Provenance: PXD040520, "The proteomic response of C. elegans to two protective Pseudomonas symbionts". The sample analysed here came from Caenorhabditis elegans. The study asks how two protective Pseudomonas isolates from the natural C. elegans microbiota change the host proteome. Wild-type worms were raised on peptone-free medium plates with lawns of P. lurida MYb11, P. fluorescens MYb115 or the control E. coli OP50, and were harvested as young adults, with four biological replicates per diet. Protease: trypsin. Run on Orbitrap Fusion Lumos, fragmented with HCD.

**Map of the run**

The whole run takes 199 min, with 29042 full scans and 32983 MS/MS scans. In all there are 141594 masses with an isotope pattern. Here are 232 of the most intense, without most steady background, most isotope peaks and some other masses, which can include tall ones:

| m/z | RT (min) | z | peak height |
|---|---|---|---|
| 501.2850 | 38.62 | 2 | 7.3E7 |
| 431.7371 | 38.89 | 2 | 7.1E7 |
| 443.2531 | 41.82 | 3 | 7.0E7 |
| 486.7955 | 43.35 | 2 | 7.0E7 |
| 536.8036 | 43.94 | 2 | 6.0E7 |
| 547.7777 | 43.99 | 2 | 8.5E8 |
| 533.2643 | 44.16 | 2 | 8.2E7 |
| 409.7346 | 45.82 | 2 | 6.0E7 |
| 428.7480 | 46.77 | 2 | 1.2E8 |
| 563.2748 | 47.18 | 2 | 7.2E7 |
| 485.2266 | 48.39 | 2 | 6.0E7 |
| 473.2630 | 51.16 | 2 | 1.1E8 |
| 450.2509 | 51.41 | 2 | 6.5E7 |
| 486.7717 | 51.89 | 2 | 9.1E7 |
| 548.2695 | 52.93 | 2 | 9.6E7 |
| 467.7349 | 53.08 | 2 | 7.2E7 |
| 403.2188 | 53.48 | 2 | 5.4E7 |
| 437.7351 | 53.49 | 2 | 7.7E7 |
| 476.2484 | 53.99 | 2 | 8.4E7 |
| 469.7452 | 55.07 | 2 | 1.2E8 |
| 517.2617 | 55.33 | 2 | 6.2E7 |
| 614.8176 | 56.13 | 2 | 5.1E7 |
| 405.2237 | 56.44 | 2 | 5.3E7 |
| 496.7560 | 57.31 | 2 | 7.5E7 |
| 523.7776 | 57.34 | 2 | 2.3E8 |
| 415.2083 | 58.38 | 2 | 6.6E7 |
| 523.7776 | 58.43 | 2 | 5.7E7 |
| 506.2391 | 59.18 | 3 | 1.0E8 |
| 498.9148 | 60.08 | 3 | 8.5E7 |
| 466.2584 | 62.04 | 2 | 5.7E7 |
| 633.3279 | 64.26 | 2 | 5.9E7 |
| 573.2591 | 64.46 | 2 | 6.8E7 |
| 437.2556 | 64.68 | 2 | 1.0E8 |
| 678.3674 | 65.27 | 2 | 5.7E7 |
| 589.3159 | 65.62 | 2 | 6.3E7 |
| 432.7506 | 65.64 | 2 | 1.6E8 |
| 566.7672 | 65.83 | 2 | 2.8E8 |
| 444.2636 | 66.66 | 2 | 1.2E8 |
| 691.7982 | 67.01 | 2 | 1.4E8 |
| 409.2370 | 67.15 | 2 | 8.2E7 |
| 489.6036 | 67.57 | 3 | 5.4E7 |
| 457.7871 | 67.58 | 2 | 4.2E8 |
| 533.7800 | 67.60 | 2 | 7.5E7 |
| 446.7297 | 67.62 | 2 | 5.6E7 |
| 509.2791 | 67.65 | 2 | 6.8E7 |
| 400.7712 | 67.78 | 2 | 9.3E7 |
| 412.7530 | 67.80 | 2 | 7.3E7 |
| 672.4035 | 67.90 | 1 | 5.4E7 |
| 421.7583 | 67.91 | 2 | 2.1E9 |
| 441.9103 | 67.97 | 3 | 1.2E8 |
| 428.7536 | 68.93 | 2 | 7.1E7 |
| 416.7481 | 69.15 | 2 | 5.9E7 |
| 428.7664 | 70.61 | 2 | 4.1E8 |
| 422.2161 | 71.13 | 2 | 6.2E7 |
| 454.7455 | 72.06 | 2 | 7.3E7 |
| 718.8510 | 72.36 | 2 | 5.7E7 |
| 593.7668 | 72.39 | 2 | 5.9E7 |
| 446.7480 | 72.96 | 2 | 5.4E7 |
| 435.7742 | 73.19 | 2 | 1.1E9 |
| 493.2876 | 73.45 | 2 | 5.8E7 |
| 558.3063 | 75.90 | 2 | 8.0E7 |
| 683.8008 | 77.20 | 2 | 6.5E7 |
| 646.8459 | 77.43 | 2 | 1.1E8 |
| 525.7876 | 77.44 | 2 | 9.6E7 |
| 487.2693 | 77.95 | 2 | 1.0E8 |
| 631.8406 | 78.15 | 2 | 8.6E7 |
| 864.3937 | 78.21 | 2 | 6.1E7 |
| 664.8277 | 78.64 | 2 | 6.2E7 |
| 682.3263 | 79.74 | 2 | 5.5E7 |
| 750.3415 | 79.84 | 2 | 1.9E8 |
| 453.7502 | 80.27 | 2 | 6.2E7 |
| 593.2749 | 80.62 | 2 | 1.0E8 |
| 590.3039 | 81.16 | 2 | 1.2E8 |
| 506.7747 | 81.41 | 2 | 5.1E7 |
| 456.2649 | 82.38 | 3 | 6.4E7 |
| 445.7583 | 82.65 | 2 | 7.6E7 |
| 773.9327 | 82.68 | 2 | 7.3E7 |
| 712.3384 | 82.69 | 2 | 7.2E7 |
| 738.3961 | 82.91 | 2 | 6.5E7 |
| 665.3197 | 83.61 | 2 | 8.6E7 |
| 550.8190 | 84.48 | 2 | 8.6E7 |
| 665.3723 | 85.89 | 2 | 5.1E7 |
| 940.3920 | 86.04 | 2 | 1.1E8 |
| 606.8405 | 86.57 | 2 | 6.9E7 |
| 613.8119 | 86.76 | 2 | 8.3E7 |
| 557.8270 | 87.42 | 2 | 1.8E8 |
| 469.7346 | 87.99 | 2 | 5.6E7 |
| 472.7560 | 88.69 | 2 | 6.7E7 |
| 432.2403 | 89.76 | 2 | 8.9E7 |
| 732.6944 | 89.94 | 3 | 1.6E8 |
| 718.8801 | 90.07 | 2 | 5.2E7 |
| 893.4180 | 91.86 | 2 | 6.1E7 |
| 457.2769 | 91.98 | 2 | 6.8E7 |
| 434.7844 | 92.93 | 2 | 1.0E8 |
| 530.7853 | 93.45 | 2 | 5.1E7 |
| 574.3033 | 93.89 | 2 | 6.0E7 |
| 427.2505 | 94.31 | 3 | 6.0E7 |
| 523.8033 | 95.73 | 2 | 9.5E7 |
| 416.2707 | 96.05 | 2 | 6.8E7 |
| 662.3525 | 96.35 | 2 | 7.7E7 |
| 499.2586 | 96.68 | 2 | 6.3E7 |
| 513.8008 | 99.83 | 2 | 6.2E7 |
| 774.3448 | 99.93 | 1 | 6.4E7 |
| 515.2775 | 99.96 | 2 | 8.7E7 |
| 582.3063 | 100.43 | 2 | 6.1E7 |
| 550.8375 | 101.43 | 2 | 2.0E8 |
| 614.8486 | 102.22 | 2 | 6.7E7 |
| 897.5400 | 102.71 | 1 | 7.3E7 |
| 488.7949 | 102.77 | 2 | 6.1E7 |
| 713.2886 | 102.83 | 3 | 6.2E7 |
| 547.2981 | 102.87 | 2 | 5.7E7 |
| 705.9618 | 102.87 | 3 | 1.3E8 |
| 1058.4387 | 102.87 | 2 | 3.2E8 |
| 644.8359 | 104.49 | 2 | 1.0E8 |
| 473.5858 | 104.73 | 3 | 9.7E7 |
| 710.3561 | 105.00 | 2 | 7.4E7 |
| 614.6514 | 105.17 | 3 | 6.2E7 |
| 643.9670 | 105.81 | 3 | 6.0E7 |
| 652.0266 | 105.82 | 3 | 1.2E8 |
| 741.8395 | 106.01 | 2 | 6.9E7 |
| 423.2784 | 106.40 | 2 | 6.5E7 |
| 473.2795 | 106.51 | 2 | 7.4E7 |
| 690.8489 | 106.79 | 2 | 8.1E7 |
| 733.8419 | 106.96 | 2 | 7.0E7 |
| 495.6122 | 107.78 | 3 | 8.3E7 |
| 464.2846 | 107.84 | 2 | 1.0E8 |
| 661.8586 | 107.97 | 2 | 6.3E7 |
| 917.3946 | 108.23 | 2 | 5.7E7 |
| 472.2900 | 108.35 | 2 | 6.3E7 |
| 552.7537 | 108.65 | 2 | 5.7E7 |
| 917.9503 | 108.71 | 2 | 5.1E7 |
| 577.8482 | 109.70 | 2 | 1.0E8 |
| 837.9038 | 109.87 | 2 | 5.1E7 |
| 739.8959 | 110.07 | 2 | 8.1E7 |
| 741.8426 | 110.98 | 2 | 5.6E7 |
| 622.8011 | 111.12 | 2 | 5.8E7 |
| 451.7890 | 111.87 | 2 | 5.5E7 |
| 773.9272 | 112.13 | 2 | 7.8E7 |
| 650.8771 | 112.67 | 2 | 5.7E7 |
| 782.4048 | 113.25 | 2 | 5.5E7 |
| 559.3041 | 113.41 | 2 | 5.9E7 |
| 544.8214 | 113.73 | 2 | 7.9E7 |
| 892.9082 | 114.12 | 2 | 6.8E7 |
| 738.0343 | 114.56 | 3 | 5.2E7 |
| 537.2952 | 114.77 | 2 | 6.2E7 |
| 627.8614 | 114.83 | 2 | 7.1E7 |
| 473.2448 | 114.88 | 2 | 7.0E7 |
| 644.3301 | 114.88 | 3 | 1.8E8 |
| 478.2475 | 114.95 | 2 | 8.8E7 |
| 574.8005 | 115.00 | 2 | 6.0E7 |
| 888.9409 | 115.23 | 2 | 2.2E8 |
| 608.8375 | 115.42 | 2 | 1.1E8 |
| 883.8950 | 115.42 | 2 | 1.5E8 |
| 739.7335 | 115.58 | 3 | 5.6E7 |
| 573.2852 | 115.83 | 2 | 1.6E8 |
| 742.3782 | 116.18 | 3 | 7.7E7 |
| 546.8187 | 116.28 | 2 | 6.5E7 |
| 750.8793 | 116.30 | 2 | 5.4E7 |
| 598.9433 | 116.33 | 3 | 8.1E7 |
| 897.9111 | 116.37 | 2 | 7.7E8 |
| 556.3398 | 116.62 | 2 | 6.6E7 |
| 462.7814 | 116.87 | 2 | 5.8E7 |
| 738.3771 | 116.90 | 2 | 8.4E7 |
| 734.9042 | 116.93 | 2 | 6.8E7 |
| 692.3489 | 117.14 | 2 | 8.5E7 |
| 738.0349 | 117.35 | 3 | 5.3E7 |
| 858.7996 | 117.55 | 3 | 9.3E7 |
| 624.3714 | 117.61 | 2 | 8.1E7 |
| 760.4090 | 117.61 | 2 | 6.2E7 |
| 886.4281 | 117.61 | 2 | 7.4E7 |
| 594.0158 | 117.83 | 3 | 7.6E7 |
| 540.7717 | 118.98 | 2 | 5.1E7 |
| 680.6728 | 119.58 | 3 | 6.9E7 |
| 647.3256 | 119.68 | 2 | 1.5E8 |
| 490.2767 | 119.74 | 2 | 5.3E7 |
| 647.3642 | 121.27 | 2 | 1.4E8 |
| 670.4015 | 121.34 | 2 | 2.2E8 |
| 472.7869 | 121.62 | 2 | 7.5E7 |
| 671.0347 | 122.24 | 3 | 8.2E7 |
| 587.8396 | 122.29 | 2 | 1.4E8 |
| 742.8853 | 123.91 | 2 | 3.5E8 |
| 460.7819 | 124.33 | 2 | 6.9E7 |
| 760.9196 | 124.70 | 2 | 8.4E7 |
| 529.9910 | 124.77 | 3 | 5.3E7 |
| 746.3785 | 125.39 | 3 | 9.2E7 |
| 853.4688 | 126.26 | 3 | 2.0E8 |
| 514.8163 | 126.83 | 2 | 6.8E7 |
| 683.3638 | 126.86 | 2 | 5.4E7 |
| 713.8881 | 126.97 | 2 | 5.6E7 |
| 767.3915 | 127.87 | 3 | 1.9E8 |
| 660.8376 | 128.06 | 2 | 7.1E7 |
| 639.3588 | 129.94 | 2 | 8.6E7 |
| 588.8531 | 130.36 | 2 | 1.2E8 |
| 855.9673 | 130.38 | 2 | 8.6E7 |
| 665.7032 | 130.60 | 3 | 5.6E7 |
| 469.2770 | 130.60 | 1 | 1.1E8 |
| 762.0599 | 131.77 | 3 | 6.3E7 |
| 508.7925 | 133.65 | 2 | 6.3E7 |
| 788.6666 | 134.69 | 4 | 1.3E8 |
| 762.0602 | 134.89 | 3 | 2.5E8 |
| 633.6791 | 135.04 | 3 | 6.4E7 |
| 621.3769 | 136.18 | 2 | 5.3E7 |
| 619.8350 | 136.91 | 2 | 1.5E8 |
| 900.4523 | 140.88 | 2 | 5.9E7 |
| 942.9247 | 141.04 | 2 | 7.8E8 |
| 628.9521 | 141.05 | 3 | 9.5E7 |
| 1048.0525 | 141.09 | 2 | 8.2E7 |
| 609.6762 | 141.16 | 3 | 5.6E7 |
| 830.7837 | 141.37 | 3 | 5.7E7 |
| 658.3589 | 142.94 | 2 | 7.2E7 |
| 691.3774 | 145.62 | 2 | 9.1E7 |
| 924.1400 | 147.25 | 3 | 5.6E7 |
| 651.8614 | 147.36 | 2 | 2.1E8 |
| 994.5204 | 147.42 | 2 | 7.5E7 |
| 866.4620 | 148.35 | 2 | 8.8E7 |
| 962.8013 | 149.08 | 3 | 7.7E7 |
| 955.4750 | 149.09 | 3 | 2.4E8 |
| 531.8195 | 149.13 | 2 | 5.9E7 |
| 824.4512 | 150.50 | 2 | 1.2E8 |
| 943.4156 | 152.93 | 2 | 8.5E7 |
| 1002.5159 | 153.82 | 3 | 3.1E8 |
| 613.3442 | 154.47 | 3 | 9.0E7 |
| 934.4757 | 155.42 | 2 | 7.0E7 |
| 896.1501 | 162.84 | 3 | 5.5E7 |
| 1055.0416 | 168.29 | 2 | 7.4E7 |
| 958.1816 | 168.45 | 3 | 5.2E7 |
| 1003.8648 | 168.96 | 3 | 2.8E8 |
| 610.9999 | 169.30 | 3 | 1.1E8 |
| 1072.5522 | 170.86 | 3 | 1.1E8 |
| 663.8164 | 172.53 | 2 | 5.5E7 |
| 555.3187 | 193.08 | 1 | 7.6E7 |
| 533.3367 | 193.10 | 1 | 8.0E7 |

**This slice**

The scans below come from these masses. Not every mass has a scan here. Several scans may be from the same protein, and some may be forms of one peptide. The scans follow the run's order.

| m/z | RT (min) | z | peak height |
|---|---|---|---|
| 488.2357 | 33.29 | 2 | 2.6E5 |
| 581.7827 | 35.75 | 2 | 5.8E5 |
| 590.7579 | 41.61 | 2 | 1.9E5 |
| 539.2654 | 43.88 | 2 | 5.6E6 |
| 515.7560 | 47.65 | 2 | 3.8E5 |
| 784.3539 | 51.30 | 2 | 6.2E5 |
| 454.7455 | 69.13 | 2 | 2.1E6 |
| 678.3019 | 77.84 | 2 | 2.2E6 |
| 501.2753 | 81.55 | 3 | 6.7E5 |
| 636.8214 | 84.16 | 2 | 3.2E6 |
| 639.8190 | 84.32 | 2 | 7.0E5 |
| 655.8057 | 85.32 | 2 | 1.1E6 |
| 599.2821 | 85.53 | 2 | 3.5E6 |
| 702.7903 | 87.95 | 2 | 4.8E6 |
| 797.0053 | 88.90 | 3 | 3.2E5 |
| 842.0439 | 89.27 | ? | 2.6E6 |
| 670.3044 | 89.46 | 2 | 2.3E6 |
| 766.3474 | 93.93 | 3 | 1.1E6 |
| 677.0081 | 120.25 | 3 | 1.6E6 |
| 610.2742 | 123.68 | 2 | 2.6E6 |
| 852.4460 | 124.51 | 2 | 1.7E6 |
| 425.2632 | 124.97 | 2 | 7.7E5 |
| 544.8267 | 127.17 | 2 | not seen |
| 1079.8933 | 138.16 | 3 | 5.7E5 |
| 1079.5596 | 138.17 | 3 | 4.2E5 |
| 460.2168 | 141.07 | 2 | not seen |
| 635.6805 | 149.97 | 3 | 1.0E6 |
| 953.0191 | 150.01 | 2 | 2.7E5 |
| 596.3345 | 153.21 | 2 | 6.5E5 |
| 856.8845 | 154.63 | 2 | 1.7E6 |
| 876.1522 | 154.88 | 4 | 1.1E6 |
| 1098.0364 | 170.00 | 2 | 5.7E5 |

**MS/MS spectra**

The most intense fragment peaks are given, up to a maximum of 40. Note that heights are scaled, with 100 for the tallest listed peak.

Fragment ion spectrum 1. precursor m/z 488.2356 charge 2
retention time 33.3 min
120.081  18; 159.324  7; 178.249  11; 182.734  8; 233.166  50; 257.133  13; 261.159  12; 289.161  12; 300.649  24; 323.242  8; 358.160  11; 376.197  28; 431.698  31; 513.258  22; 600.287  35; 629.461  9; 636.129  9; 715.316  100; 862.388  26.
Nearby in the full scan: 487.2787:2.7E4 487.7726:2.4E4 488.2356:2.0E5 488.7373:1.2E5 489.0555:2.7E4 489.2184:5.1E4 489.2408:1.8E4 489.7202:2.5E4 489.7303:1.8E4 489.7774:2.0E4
Candidate sequences:
  LFDSHSNR (firm, 99%)
Source protein: Chitin-binding domain protein cbd-1 (cbd-1, O45599)
Peak identities:
120.081 F immonium
233.166 a2
257.133 y4 2+
261.159 b2
289.161 y2
300.649 y5 2+
358.160 y6 2+
376.197 y3
431.698 y7 2+
513.258 y4
600.287 b5
715.316 y6
862.388 y7

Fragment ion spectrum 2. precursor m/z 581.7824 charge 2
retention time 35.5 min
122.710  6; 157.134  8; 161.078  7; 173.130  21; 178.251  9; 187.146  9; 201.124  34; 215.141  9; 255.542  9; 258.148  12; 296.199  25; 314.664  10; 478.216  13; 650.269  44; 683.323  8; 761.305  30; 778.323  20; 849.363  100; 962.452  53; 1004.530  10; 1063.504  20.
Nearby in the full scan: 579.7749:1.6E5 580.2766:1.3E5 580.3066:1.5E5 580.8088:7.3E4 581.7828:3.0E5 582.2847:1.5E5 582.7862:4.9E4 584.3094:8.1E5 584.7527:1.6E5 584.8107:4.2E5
Candidate sequences:
  VTIAQGDSDEK (firm, 99%)
Source protein: Mitochondrial Ribosomal Protein, Small (mrps-22, Q9U3Q0)
Peak identities:
173.130 a2
187.146 internal TI-CO
201.124 b2
215.141 internal TI
258.148 y2-H2O
296.199 b3-H2O
478.216 y4
650.269 y6
761.305 y7-NH3
778.323 y7
849.363 y8
962.452 y9
1063.504 y10

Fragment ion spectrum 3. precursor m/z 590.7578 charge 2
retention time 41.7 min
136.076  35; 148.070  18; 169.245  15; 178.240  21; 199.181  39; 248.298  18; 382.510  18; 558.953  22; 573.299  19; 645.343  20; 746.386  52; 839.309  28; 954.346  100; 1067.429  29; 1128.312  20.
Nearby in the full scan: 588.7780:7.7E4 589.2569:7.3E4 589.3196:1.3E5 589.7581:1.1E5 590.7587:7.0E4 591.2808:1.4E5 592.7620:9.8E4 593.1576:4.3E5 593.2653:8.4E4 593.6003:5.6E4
Candidate sequences:
  LIDSN[Deamidated]GYSSSH (tentative, 60%)
Source protein: Serpentine Receptor, class R (srr-4, H2KYR4), if the peptide is right
Peak identities:
136.076 Y immonium
199.181 a2
839.309 y8
954.346 y9
1067.429 y10

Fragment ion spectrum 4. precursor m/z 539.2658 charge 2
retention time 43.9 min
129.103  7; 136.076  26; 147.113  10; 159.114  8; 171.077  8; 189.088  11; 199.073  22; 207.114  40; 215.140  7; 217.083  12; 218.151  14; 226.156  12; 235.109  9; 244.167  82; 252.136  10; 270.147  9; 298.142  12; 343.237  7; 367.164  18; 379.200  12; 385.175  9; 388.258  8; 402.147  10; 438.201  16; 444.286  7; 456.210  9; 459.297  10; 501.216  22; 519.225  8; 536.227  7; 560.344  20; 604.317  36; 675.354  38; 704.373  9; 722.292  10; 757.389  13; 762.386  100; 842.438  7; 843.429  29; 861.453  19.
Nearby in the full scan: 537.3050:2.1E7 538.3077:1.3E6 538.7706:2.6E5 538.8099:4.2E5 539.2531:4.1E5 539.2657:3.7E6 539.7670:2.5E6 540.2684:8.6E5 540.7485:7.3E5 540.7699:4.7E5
Candidate sequences:
  ESVSAC[Carbamidomethyl]TVPK (firm, 99%)
Source protein: Chitin-binding domain protein cbd-1 (cbd-1, O45599)
Peak identities:
129.103 y1-H2O
147.113 y1
189.088 a2
199.073 b2-H2O
217.083 b2
226.156 y2-H2O
244.167 y2
298.142 b3-H2O
343.237 y3
385.175 b4-H2O
444.286 y4
456.210 b5-H2O
604.317 y5
675.354 y6
762.386 y7
861.453 y8

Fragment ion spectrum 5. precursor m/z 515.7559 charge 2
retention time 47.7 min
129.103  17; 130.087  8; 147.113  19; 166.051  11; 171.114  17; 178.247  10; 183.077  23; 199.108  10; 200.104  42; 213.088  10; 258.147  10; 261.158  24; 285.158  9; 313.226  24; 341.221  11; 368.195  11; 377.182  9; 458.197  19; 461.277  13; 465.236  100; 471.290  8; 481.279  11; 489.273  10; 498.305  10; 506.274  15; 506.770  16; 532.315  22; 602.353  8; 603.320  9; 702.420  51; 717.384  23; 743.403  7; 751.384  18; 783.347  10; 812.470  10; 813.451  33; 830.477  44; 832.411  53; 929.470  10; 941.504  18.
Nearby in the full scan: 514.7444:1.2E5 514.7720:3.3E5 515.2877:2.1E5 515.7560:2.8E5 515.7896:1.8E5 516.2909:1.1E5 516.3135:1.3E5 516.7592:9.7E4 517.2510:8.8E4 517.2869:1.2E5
Candidate sequences:
  TPDDINVEK (firm, 99%)
Source protein: Mitochondrial Ribosomal Protein, Small (mrps-22, Q9U3Q0)
Peak identities:
129.103 y1-H2O
130.087 y1-NH3
147.113 y1
171.114 a2
199.108 b2
258.147 y2-H2O
465.236 y8 2+
489.273 y4
602.353 y5
717.384 y6
832.411 y7
929.470 y8

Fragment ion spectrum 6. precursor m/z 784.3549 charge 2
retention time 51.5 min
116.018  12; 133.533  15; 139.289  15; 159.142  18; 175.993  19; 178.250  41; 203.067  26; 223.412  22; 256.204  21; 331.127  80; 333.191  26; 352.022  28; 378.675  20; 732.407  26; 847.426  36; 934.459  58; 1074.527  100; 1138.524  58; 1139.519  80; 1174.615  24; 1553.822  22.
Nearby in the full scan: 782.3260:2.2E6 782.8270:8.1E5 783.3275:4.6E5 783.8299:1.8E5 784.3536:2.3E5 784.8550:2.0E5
Candidate sequences:
  SDQVGM[Oxidation]SDAQSLSAR (firm, 99%)
Source protein: 60S ribosomal export protein NMD3 (CELE_T25G3.3, Q22792)
Peak identities:
203.067 b2
331.127 b3
333.191 y3
732.407 y7
847.426 y8
934.459 y9
1074.527 y11-CH4SO
1138.524 y11
1139.519 y11 isotope

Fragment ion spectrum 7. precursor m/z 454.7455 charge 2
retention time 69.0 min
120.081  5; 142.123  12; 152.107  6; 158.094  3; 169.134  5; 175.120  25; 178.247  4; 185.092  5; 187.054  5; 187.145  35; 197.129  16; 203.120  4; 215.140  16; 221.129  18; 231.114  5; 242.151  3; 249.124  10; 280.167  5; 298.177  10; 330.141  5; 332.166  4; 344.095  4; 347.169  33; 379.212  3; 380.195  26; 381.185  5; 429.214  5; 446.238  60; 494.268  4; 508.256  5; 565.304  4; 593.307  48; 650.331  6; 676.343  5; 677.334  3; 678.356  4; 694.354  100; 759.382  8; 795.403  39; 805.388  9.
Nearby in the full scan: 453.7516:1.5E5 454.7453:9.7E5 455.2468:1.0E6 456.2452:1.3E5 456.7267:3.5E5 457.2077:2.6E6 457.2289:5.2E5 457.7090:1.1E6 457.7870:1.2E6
Candidate sequences:
  LTTFVGDR (firm, 99%)
Source protein: CUB-like domain-containing protein (dod-24, Q9XUH3)
Peak identities:
120.081 F immonium
158.094 y1-NH3
175.120 y1
187.145 a2
197.129 b2-H2O
215.140 b2
221.129 internal TF-CO
231.114 internal TF-H2O
249.124 internal TF
298.177 b3-H2O
330.141 y3-NH3
347.169 y3
429.214 y4-NH3
446.238 y4
593.307 y5
676.343 y6-H2O
677.334 y6-NH3
694.354 y6
795.403 y7

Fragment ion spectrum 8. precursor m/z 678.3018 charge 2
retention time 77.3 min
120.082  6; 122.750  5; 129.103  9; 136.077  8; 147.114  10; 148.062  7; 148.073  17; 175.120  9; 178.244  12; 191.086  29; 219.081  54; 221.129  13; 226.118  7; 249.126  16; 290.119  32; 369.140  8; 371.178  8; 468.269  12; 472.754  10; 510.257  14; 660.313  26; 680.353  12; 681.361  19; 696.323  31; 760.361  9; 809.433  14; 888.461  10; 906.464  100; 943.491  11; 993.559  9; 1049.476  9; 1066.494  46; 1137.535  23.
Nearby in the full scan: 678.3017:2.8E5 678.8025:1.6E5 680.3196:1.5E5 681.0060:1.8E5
Candidate sequences:
  M[Oxidation]AAC[Carbamidomethyl]PIGETFDK (firm, 99%)
Source protein: Chitin-binding domain protein cbd-1 (cbd-1, O45599)
Peak identities:
120.082 F immonium
129.103 y1-H2O
147.114 y1
191.086 a2
219.081 b2
221.129 internal TF-CO
226.118 b3-CH4SO
249.126 internal TF
290.119 b3
371.178 internal C[Carbamidomethyl]PI
510.257 y4
696.323 y6
888.461 y8-H2O
906.464 y8
1049.476 y9-NH3
1066.494 y9
1137.535 y10

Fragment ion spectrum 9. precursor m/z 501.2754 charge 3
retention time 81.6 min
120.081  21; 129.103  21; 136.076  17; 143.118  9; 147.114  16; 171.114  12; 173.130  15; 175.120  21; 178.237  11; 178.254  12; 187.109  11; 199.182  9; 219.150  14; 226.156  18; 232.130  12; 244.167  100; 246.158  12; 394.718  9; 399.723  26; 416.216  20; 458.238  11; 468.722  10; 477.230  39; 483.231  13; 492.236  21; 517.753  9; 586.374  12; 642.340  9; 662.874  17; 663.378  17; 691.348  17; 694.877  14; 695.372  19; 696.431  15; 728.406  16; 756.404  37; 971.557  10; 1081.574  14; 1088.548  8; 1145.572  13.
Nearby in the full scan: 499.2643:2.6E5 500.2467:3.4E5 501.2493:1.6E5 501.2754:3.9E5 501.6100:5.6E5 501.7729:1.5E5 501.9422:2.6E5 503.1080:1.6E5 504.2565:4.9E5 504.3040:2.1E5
Candidate sequences:
  LGC[Carbamidomethyl]TVM[Oxidation]KPELIPK (firm, 99%)
Source protein: RRM domain-containing protein (nifk-1, Q22135)
Peak identities:
129.103 y1-H2O
143.118 a2
147.114 y1
171.114 b2
226.156 y2-H2O
244.167 y2
662.874 y12-CH4SO 2+
663.378 y12-CH4SO 2+ isotope
694.877 y12 2+
695.372 y12 2+ isotope
696.431 y6
971.557 y8
1081.574 b10-CH4SO
1145.572 b10

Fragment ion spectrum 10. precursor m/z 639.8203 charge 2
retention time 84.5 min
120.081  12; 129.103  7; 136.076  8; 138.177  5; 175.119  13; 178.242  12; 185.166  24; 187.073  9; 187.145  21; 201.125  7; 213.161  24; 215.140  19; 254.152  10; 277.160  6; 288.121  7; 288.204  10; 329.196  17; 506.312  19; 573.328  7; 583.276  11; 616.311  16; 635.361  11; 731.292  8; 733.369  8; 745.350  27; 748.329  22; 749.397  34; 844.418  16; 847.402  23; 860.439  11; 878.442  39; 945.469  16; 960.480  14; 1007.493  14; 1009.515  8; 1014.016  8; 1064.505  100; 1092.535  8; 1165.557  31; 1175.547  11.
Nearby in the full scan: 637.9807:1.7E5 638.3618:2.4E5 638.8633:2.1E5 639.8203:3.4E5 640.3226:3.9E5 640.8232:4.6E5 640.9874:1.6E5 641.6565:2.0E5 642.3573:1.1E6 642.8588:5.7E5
Candidate sequences:
  LTGEENEAFLR (firm, 99%)
Source protein: RSD-2 domain-containing protein (rsd-2, Q9XUE3)
Peak identities:
120.081 F immonium
175.119 y1
187.073 internal GE
187.145 a2
215.140 b2
254.152 b3-H2O
288.121 internal TGE
288.204 y2
506.312 y4
583.276 y10 2+
635.361 y5
749.397 y6
860.439 y7-H2O
878.442 y7
1007.493 y8
1064.505 y9
1165.557 y10

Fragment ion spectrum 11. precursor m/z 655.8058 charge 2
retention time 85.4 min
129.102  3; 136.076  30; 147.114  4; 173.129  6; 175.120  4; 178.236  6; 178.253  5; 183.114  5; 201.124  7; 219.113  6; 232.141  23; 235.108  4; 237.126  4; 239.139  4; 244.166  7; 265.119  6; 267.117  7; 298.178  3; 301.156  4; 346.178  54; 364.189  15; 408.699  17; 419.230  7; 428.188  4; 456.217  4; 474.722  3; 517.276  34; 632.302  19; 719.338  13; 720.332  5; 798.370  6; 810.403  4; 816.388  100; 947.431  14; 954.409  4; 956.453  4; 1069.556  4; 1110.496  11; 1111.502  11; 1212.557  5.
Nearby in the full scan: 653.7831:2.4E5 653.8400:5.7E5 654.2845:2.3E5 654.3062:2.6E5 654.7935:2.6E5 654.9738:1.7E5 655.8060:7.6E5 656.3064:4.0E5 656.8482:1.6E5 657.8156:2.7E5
Candidate sequences: unassigned

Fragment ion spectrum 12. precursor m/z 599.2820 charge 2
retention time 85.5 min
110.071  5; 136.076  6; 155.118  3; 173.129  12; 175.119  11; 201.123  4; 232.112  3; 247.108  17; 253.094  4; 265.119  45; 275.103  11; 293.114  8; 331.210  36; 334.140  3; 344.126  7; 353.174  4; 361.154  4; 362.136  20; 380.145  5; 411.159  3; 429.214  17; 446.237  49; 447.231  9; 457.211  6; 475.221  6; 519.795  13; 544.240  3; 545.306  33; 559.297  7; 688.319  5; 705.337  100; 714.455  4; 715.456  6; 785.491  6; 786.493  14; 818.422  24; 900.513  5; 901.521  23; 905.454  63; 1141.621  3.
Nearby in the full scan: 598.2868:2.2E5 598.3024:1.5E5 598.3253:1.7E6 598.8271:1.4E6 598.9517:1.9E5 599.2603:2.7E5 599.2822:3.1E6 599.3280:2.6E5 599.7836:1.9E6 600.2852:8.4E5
Candidate sequences:
  EYSIC[Carbamidomethyl]VN[Deamidated]GVR (firm, 99%)
Source protein: Chitin-binding domain protein cbd-1 (cbd-1, O45599)
Peak identities:
136.076 Y immonium
173.129 internal SI-CO
175.119 y1
201.123 internal SI
265.119 a2
275.103 b2-H2O
293.114 b2
331.210 y3
353.174 y6 2+
361.154 internal SIC[Carbamidomethyl]
362.136 b3-H2O
380.145 b3
429.214 y4-NH3
446.237 y4
475.221 b4-H2O
545.306 y5
705.337 y6
818.422 y7
905.454 y8

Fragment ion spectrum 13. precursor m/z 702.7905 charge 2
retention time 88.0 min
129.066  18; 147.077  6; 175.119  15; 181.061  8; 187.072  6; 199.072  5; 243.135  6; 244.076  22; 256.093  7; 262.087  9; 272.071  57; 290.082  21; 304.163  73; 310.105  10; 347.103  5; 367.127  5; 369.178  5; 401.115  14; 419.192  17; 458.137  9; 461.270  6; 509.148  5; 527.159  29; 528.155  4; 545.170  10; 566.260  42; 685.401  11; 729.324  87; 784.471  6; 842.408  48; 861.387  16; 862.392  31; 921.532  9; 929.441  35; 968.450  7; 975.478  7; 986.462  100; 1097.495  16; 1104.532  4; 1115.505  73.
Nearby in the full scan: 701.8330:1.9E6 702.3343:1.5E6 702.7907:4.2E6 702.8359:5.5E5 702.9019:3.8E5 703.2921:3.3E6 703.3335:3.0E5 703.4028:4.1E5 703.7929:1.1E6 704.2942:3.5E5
Candidate sequences:
  EC[Carbamidomethyl]EGSLYFDER (firm, 99%)
Source protein: Chitin-binding domain protein cbd-1 (cbd-1, O45599)
Peak identities:
175.119 y1
187.072 internal EG
262.087 a2
272.071 b2-H2O
290.082 b2
304.163 y2
347.103 internal C[Carbamidomethyl]EG
401.115 b3-H2O
419.192 y3
458.137 b4-H2O
545.170 b5-H2O
566.260 y4
729.324 y5
842.408 y6
929.441 y7
968.450 y8-H2O
986.462 y8
1097.495 y9-H2O
1115.505 y9

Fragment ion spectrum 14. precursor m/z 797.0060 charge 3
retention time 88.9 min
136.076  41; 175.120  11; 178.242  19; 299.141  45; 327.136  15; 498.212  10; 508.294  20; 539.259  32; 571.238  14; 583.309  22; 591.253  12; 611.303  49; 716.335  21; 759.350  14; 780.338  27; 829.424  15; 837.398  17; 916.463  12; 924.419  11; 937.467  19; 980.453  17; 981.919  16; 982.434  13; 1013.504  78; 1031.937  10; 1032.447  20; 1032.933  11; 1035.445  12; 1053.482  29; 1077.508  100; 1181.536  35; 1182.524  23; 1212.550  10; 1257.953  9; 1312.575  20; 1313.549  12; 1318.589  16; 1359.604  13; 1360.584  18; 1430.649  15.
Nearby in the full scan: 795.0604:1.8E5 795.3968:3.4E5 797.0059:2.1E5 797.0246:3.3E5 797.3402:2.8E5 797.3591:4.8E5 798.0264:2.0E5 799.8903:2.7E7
Candidate sequences:
  YYTSNDQSAFC[Carbamidomethyl]DGKEDGLYR (good, 90%)
Source protein: Chitin-binding domain protein cbd-1 (cbd-1, O45599)
Peak identities:
136.076 Y immonium
175.120 y1
299.141 a2
327.136 b2
508.294 y4
759.350 y13 2+
937.467 y8
1031.937 y18 2+
1032.447 y18 2+ isotope
1212.550 y10
1359.604 y11
1430.649 y12
Further peaks fit a co-eluting peptide: MAASHLPESEQMPSLNSM[Oxidation]EQR, charge 3, m/z 797.02; its peaks: b6 611.303, y6 780.338, b8 837.398, y8 980.453, b10 1053.482, y9 1077.508, b11 1181.536, b12 1312.575

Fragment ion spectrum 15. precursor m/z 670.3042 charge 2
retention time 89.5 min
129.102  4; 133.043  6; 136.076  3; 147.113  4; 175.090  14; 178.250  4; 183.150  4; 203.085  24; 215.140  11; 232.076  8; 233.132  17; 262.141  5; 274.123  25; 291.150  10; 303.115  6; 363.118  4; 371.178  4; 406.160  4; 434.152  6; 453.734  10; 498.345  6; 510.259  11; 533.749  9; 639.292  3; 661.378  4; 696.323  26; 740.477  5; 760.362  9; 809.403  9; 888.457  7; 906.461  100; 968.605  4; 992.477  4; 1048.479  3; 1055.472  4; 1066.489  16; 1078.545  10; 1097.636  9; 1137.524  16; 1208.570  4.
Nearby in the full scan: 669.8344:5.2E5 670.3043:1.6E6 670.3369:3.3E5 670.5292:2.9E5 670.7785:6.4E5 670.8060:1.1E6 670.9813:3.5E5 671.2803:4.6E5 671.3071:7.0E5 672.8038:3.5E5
Relative to scan 8, the neutral mass is about 16.00 Da lighter. Shared peaks include that scan's y1, y4, y6, y8, y9 and y10. Moved by the same mass: that scan's b2 to 203.085, b3 to 274.123.
Candidate sequences:
  MAAC[Carbamidomethyl]PIGETFDK (firm, 99%)
Source protein: Chitin-binding domain protein cbd-1 (cbd-1, O45599)
Peak identities:
129.102 y1-H2O
133.043 C(cam) immonium
147.113 y1
175.090 a2
203.085 b2
232.076 internal AC[Carbamidomethyl]
262.141 y2
274.123 b3
303.115 internal AAC[Carbamidomethyl]
371.178 internal C[Carbamidomethyl]PI
406.160 a4
434.152 b4
453.734 y8 2+
510.259 y4
533.749 y9 2+
696.323 y6
809.403 y7
888.457 y8-H2O
906.461 y8
1048.479 y9-H2O
1066.489 y9
1137.524 y10
1208.570 y11

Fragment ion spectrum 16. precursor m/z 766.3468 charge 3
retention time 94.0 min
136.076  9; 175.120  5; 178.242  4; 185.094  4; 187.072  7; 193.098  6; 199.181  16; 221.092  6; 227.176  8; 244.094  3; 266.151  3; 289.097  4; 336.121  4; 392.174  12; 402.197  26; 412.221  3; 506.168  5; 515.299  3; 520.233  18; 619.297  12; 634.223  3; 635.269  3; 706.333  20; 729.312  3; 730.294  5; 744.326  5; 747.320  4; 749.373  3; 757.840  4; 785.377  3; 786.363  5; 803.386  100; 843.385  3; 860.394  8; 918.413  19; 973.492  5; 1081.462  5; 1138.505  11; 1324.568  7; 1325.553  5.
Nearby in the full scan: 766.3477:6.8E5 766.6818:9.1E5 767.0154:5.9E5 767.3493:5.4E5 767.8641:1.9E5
Candidate sequences:
  LISSGNC[Carbamidomethyl]QLGEGYDPSVQGC[Carbamidomethyl]R (firm, 99%)
Source protein: Chitin-binding domain protein cbd-1 (cbd-1, O45599)
Peak identities:
136.076 Y immonium
175.120 y1
185.094 internal PS
187.072 internal GE
193.098 internal GY-CO
199.181 a2
221.092 internal GY
227.176 b2
244.094 internal GEG
289.097 internal C[Carbamidomethyl]Q
336.121 internal GYD
392.174 y3
402.197 y7 2+
412.221 internal PSVQ
520.233 y4
619.297 y5
706.333 y6
785.377 y7-H2O
786.363 y7-NH3
803.386 y7
860.394 b8
918.413 y8
973.492 b9
1138.505 y10
1324.568 y12

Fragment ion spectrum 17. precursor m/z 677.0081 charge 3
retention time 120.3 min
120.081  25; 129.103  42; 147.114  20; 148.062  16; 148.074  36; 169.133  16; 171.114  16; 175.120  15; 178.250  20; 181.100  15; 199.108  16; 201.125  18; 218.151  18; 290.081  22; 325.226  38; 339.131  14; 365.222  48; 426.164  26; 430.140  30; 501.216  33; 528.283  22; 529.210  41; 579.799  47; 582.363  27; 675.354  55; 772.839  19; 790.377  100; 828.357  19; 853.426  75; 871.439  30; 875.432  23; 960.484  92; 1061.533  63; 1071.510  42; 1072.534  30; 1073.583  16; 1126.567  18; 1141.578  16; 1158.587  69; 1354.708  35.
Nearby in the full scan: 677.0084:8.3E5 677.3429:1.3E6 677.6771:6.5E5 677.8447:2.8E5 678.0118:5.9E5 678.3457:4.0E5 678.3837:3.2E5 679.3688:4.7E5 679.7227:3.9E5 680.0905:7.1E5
Candidate sequences:
  EC[Carbamidomethyl]TGVKPVPTGIDFYFAK (firm, 99%)
Source protein: 60S ribosomal export protein NMD3 (CELE_T25G3.3, Q22792)
Peak identities:
120.081 F immonium
129.103 y1-H2O
147.114 y1
171.114 internal GI
181.100 internal PT-H2O
199.108 internal PT
201.125 y2-NH3
218.151 y2
290.081 b2
325.226 internal VKP
365.222 y3
430.140 b4-H2O
528.283 y4
529.210 b5-H2O
579.799 y10 2+
675.354 y5
790.377 y6
853.426 b8-H2O
871.439 b8
960.484 y8
1061.533 y9
1126.567 b11
1158.587 y10
1354.708 y12

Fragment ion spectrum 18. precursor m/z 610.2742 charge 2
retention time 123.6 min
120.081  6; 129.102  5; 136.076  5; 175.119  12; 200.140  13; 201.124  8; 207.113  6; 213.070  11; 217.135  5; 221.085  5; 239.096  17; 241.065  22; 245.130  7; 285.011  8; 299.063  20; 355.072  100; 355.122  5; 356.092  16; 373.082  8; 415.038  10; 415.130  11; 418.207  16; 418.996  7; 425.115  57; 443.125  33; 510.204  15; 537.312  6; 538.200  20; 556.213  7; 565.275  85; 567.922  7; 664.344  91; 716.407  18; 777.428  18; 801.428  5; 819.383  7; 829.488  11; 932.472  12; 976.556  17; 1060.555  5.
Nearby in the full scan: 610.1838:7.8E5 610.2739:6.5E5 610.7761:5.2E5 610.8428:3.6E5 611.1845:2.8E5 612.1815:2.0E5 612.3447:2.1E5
Candidate sequences:
  C[Pyro-carbamidomethyl]PDSLVFNER (fair, 75%)
Source protein: Chitin-binding domain protein cbd-1 (cbd-1, O45599), if the peptide is right
Peak identities:
120.081 F immonium
175.119 y1
201.124 internal SL
213.070 a2
241.065 b2
356.092 b3
415.130 a4
418.207 y3
425.115 b4-H2O
443.125 b4
538.200 b5-H2O
556.213 b5
565.275 y4
664.344 y5
777.428 y6

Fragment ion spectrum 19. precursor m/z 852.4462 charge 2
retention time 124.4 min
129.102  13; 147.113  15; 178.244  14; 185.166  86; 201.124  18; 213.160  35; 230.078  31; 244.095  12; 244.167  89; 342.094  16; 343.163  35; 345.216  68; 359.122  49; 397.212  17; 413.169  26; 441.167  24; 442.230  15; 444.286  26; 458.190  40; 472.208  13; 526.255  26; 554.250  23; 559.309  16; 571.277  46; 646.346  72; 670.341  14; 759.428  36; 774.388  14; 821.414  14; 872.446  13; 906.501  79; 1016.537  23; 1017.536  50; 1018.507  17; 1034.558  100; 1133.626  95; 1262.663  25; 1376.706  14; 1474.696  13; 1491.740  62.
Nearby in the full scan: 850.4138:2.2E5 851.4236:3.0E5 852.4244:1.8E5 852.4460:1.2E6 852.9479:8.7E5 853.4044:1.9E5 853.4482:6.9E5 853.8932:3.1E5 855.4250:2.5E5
Candidate sequences:
  VIDNEVQFISDVTPK (firm, 99%)
Source protein: RRM domain-containing protein (nifk-1, Q22135)
Peak identities:
129.102 y1-H2O
147.113 y1
185.166 a2
201.124 internal IS
213.160 b2
230.078 internal DN
244.095 internal NE
244.167 y2
343.163 internal IDN
345.216 y3
359.122 internal DNE
442.230 b4
444.286 y4
458.190 internal DNEV
472.208 internal IDNE
554.250 b5-NH3
559.309 y5
571.277 b5
646.346 y6
670.341 b6
759.428 y7
906.501 y8
1016.537 y9-H2O
1017.536 y9-NH3
1034.558 y9
1133.626 y10
1262.663 y11
1376.706 y12
1474.696 y13-NH3
1491.740 y13

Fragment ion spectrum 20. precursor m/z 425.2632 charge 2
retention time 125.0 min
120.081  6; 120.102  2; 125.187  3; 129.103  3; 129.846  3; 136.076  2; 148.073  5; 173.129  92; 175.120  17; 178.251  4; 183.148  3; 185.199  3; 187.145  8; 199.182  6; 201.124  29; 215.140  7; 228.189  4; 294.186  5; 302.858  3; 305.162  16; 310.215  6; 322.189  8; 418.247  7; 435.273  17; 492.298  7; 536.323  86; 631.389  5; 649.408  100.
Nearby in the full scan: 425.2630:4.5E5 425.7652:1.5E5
Candidate sequences:
  SLITLFR (firm, 99%)
Source protein: Protein SDA1 homolog (pro-3, Q9NEU2)
Peak identities:
120.081 F immonium
173.129 a2
175.120 y1
187.145 internal IT-CO
201.124 b2
215.140 internal IT
305.162 y2-NH3
322.189 y2
418.247 y3-NH3
435.273 y3
536.323 y4
649.408 y5

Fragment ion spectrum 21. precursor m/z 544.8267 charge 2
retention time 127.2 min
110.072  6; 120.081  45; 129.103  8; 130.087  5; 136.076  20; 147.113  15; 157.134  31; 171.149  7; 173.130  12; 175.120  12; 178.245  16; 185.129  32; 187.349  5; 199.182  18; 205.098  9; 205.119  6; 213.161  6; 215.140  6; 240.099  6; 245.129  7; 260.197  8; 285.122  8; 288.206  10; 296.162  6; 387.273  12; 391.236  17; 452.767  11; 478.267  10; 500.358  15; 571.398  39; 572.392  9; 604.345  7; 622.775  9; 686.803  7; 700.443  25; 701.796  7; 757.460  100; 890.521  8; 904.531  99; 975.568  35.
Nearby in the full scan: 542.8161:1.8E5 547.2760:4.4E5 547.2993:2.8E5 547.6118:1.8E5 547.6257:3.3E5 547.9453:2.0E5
Candidate sequences:
  LAFGEALVLR (firm, 99%)
Source protein: RSD-2 domain-containing protein (rsd-2, Q9XUE3)
Peak identities:
120.081 F immonium
157.134 a2
175.120 y1
185.129 b2
205.098 internal FG
213.161 internal LV
288.206 y2
387.273 y3
452.767 y8 2+
500.358 y4
571.398 y5
700.443 y6
757.460 y7
904.531 y8
975.568 y9

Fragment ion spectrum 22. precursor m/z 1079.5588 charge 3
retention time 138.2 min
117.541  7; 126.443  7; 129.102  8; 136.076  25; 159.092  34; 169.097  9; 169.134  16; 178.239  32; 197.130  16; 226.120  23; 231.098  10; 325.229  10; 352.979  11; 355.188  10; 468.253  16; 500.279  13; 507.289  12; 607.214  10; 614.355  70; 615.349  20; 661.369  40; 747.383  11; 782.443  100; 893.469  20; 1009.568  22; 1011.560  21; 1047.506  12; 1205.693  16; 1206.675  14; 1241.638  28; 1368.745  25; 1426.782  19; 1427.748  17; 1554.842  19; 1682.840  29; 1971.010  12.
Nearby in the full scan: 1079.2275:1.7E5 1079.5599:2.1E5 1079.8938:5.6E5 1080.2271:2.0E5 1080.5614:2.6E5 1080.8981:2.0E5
Candidate sequences:
  AINKPVIDGTPVYWPASWTETQPAPQLEK (good, 90%)
Source protein: CUB-like domain-containing protein (CELE_F55G11.2, Q9XUD8)
Peak identities:
129.102 y1-H2O
136.076 Y immonium
159.092 W immonium
169.097 internal PA
169.134 internal PV-CO
197.130 internal PV
226.120 internal QP
231.098 internal TE
500.279 y4-NH3
507.289 b5-NH3
614.355 y5
782.443 y7
893.469 y8-NH3
1009.568 b10
1011.560 y9
1205.693 b12
1241.638 y11
1368.745 b13
1554.842 b14
1682.840 y15

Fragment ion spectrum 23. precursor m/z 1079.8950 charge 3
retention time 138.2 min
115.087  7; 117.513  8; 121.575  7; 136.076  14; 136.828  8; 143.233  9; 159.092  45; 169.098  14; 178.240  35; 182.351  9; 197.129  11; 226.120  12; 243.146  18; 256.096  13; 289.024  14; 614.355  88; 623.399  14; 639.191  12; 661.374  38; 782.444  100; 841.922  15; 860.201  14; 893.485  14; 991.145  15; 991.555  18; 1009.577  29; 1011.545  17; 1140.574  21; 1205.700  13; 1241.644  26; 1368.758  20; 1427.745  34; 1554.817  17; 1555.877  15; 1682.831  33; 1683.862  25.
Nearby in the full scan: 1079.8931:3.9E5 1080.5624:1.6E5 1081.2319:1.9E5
Candidate sequences:
  AINKPVIDGTPVYWPASWTETQPAPQLEK as its M+1 isotope (good, 90%)
Source protein: CUB-like domain-containing protein (CELE_F55G11.2, Q9XUD8)
Peak identities:
136.076 Y immonium
159.092 W immonium
169.098 internal PA
197.129 internal PV
226.120 internal QP
243.146 internal NK
614.355 y5
623.399 b6
782.444 y7
841.922 y15 2+
893.485 y8-NH3
991.555 b10-H2O
1009.577 b10
1011.545 y9
1140.574 y10
1205.700 b12
1241.644 y11
1368.758 b13
1427.745 y12
1554.817 b14
1682.831 y15

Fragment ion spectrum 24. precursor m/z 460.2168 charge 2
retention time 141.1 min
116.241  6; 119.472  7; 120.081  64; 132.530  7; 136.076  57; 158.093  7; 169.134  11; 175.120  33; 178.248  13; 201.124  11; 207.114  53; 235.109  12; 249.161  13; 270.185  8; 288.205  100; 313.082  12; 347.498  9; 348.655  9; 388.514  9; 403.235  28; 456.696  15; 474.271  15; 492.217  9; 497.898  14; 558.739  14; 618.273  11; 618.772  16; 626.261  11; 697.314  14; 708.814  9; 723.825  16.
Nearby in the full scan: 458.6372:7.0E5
Candidate sequences: no confident match

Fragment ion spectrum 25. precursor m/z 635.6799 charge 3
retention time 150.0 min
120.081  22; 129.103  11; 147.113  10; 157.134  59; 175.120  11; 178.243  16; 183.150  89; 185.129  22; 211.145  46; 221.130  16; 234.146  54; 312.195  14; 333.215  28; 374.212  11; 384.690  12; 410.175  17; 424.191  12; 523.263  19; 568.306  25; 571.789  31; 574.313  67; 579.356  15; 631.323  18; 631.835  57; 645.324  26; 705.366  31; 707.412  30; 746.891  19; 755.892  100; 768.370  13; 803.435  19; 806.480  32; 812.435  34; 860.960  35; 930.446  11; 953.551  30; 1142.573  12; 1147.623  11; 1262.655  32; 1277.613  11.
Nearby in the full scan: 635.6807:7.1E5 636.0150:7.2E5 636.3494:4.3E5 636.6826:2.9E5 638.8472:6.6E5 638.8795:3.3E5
Candidate sequences:
  ALPLTFN[Deamidated]GHFVQFVVSK (firm, 99%)
Source protein: CUB-like domain-containing protein (CELE_F55G11.2, Q9XUD8)
Peak identities:
120.081 F immonium
129.103 y1-H2O
147.113 y1
157.134 a2
183.150 internal LP-CO
185.129 b2
211.145 internal LP
234.146 y2
312.195 internal PLT
333.215 y3
574.313 y10 2+
579.356 y5
631.835 y11 2+
705.366 y12 2+
707.412 y6
746.891 y13-H2O 2+
755.892 y13 2+
803.435 y14-H2O 2+
806.480 y7
812.435 y14 2+
860.960 y15 2+
953.551 y8
1147.623 y10
1262.655 y11

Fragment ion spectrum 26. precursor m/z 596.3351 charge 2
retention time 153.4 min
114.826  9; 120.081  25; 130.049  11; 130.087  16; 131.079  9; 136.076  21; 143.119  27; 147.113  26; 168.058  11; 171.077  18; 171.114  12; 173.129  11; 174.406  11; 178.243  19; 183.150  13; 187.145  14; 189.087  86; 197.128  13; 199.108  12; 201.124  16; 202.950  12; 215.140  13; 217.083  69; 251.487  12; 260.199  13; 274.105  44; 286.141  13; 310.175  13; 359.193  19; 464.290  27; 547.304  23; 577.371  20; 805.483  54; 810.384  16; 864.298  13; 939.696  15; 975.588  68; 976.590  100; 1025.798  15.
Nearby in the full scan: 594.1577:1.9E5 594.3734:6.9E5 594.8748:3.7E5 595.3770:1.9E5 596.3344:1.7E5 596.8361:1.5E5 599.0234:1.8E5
Candidate sequences:
  SEGIDLLGFLK (firm, 99%)
Source protein: Serpentine Receptor, class R (srr-4, H2KYR4)
Peak identities:
120.081 F immonium
130.087 y1-NH3
143.119 internal GI-CO
147.113 y1
171.114 internal GI
189.087 a2
217.083 b2
260.199 y2
274.105 b3
286.141 internal GID
464.290 y4
577.371 y5
805.483 y7
975.588 y9

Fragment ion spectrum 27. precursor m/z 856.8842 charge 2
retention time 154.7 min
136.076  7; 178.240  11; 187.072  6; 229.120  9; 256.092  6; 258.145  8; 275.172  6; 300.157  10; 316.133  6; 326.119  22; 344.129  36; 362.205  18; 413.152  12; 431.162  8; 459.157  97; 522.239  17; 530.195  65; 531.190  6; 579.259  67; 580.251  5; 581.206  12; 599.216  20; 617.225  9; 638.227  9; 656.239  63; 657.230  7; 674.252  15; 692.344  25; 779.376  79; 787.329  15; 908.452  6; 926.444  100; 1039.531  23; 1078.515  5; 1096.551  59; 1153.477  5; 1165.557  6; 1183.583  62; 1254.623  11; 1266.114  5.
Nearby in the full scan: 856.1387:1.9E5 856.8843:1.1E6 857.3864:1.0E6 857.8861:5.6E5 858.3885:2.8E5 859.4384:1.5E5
Candidate sequences:
  C[Pyro-carbamidomethyl]SLDASGLFSLGC[Carbamidomethyl]SQK (fair, 70%)
Source protein: Chitin-binding domain protein cbd-1 (cbd-1, O45599), if the peptide is right
Peak identities:
187.072 internal DA
229.120 internal LD
258.145 y2-NH3
275.172 y2
300.157 internal LDA
316.133 a3
326.119 b3-H2O
344.129 b3
362.205 y3
431.162 a4
459.157 b4
522.239 y4
530.195 b5
579.259 y5
599.216 b6-H2O
617.225 b6
656.239 b7-H2O
674.252 b7
692.344 y6
779.376 y7
787.329 b8
926.444 y8
1039.531 y9
1096.551 y10
1183.583 y11
1254.623 y12

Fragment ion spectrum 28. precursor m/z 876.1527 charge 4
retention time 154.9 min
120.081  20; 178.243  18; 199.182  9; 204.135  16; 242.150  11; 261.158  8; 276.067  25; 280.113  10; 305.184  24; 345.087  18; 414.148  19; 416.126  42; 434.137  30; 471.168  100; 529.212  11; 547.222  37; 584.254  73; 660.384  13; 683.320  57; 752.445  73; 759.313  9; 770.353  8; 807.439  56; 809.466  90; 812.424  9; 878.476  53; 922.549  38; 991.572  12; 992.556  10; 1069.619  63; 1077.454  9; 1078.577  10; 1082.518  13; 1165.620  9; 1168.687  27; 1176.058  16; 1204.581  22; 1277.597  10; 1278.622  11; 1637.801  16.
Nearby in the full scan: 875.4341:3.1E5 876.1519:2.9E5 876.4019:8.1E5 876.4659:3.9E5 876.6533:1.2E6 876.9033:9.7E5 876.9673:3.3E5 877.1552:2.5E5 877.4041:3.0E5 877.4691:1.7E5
Candidate sequences:
  DC[Carbamidomethyl]SAILQC[Carbamidomethyl]FGGELFEHPSC[Carbamidomethyl]QSSLAFNQLTGK (good, 90%)
Source protein: Chitin-binding domain protein cbd-1 (cbd-1, O45599)
Peak identities:
120.081 F immonium
204.135 y2
276.067 b2
305.184 y3
345.087 b3-H2O
416.126 b4-H2O
434.137 b4
529.212 b5-H2O
547.222 b5
770.353 b7-H2O
807.439 y7
878.476 y8
991.572 y9
1077.454 b9-H2O
1078.577 y10
1082.518 y19 2+
1165.620 y11
1277.597 y23 2+
1637.801 y15

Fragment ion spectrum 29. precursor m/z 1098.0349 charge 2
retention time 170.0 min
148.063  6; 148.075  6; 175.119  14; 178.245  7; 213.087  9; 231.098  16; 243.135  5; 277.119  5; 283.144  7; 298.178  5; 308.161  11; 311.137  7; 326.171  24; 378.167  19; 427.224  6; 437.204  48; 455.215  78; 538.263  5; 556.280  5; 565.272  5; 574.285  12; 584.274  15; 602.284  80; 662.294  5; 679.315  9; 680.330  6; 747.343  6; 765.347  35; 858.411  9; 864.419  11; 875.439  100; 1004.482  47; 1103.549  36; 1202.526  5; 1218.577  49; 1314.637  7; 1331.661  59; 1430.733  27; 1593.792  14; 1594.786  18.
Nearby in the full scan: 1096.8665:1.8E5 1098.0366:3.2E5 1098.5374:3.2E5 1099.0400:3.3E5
Candidate sequences:
  [Gln->pyro-Glu]-QLTEFYVLDVEPVNNFER (firm, 99%)
Source protein: 60S ribosomal export protein NMD3 (CELE_T25G3.3, Q22792)
Peak identities:
175.119 y1
213.087 internal TE-H2O
231.098 internal TE
277.119 internal EF
283.144 internal FY-CO
298.178 a3
308.161 b3-H2O
311.137 internal FY
326.171 b3
378.167 internal TEF
437.204 b4-H2O
455.215 b4
565.272 y4
574.285 a5
584.274 b5-H2O
602.284 b5
662.294 y5-NH3
679.315 y5
747.343 b6-H2O
765.347 b6
858.411 y7-NH3
864.419 b7
875.439 y7
1004.482 y8
1103.549 y9
1218.577 y10
1314.637 y11-NH3
1331.661 y11
1430.733 y12
1593.792 y13
1594.786 y13 isotope

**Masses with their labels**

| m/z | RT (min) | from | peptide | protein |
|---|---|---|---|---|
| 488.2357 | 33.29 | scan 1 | LFDSHSNR | cbd-1 |
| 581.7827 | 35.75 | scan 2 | VTIAQGDSDEK | mrps-22 |
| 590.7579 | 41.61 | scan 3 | LIDSN[Deamidated]GYSSSH (uncertain) | srr-4, if the peptide is right |
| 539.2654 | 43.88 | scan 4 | ESVSAC[Carbamidomethyl]TVPK | cbd-1 |
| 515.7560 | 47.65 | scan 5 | TPDDINVEK | mrps-22 |
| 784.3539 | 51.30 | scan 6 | SDQVGM[Oxidation]SDAQSLSAR | 60S ribosomal export protein NMD3 (Q22792) |
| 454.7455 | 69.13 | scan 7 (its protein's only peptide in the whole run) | LTTFVGDR | dod-24 (rests on one peptide) |
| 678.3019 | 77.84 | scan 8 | M[Oxidation]AAC[Carbamidomethyl]PIGETFDK | cbd-1 |
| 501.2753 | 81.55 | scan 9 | LGC[Carbamidomethyl]TVM[Oxidation]KPELIPK | nifk-1 |
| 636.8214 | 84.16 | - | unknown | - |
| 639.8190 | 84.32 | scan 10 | LTGEENEAFLR | rsd-2 |
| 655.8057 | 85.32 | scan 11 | unknown | - |
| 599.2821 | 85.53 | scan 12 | EYSIC[Carbamidomethyl]VN[Deamidated]GVR | cbd-1 |
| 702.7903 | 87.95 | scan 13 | EC[Carbamidomethyl]EGSLYFDER | cbd-1 |
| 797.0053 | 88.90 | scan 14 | YYTSNDQSAFC[Carbamidomethyl]DGKEDGLYR | cbd-1 |
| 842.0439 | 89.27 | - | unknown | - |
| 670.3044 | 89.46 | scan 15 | MAAC[Carbamidomethyl]PIGETFDK | cbd-1 |
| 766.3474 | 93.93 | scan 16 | LISSGNC[Carbamidomethyl]QLGEGYDPSVQGC[Carbamidomethyl]R | cbd-1 |
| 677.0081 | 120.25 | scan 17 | EC[Carbamidomethyl]TGVKPVPTGIDFYFAK | 60S ribosomal export protein NMD3 (Q22792) |
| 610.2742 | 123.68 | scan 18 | C[Pyro-carbamidomethyl]PDSLVFNER (uncertain) | cbd-1, if the peptide is right |
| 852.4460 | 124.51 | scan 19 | VIDNEVQFISDVTPK | nifk-1 |
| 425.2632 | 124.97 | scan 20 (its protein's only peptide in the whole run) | SLITLFR | pro-3 (rests on one peptide) |
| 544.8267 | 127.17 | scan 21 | LAFGEALVLR | rsd-2 |
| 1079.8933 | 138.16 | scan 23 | AINKPVIDGTPVYWPASWTETQPAPQLEK as its M+1 isotope | CUB-like domain-containing protein (Q9XUD8) |
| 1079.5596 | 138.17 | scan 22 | AINKPVIDGTPVYWPASWTETQPAPQLEK | CUB-like domain-containing protein (Q9XUD8) |
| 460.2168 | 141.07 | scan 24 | unknown | - |
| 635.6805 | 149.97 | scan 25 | ALPLTFN[Deamidated]GHFVQFVVSK | CUB-like domain-containing protein (Q9XUD8) |
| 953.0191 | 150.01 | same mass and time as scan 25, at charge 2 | ALPLTFN[Deamidated]GHFVQFVVSK | CUB-like domain-containing protein (Q9XUD8) |
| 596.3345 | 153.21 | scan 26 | SEGIDLLGFLK | srr-4 |
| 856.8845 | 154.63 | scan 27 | C[Pyro-carbamidomethyl]SLDASGLFSLGC[Carbamidomethyl]SQK (uncertain) | cbd-1, if the peptide is right |
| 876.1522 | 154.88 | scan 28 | DC[Carbamidomethyl]SAILQC[Carbamidomethyl]FGGELFEHPSC[Carbamidomethyl]QSSLAFNQLTGK | cbd-1 |
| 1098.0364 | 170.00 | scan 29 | [Gln->pyro-Glu]-QLTEFYVLDVEPVNNFER | 60S ribosomal export protein NMD3 (Q22792) |

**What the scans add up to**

- Scans 1, 4, 8, 12, 13, 14, 15, 16 and 28: 8 peptides of Chitin-binding domain protein cbd-1 (cbd-1, O45599). These scans cover residues 47-56, 598-609, 813-823, 910-930, 1065-1072, 1156-1165, 1172-1191 and 1195-1225 of its 1319 residues. Scans 18 and 27 may belong here too.
- Scans 2 and 5: 2 peptides of Mitochondrial Ribosomal Protein, Small (mrps-22, Q9U3Q0). These scans cover residues 32-40 and 287-297 of its 418 residues.
- Scans 6, 17 and 29: 3 peptides of 60S ribosomal export protein NMD3 (CELE_T25G3.3, Q22792). These scans cover residues 182-199, 310-327 and 348-362 of its 513 residues.
- Scans 9 and 19: 2 peptides of RRM domain-containing protein (nifk-1, Q22135). These scans cover residues 103-115 and 188-202 of its 307 residues.
- Scans 10 and 21: 2 peptides of RSD-2 domain-containing protein (rsd-2, Q9XUE3). These scans cover residues 344-354 and 1020-1029 of its 1319 residues.
- Scans 22, 23 and 25: 2 peptides of CUB-like domain-containing protein (CELE_F55G11.2, Q9XUD8). These scans cover residues 27-55 and 316-332 of its 341 residues.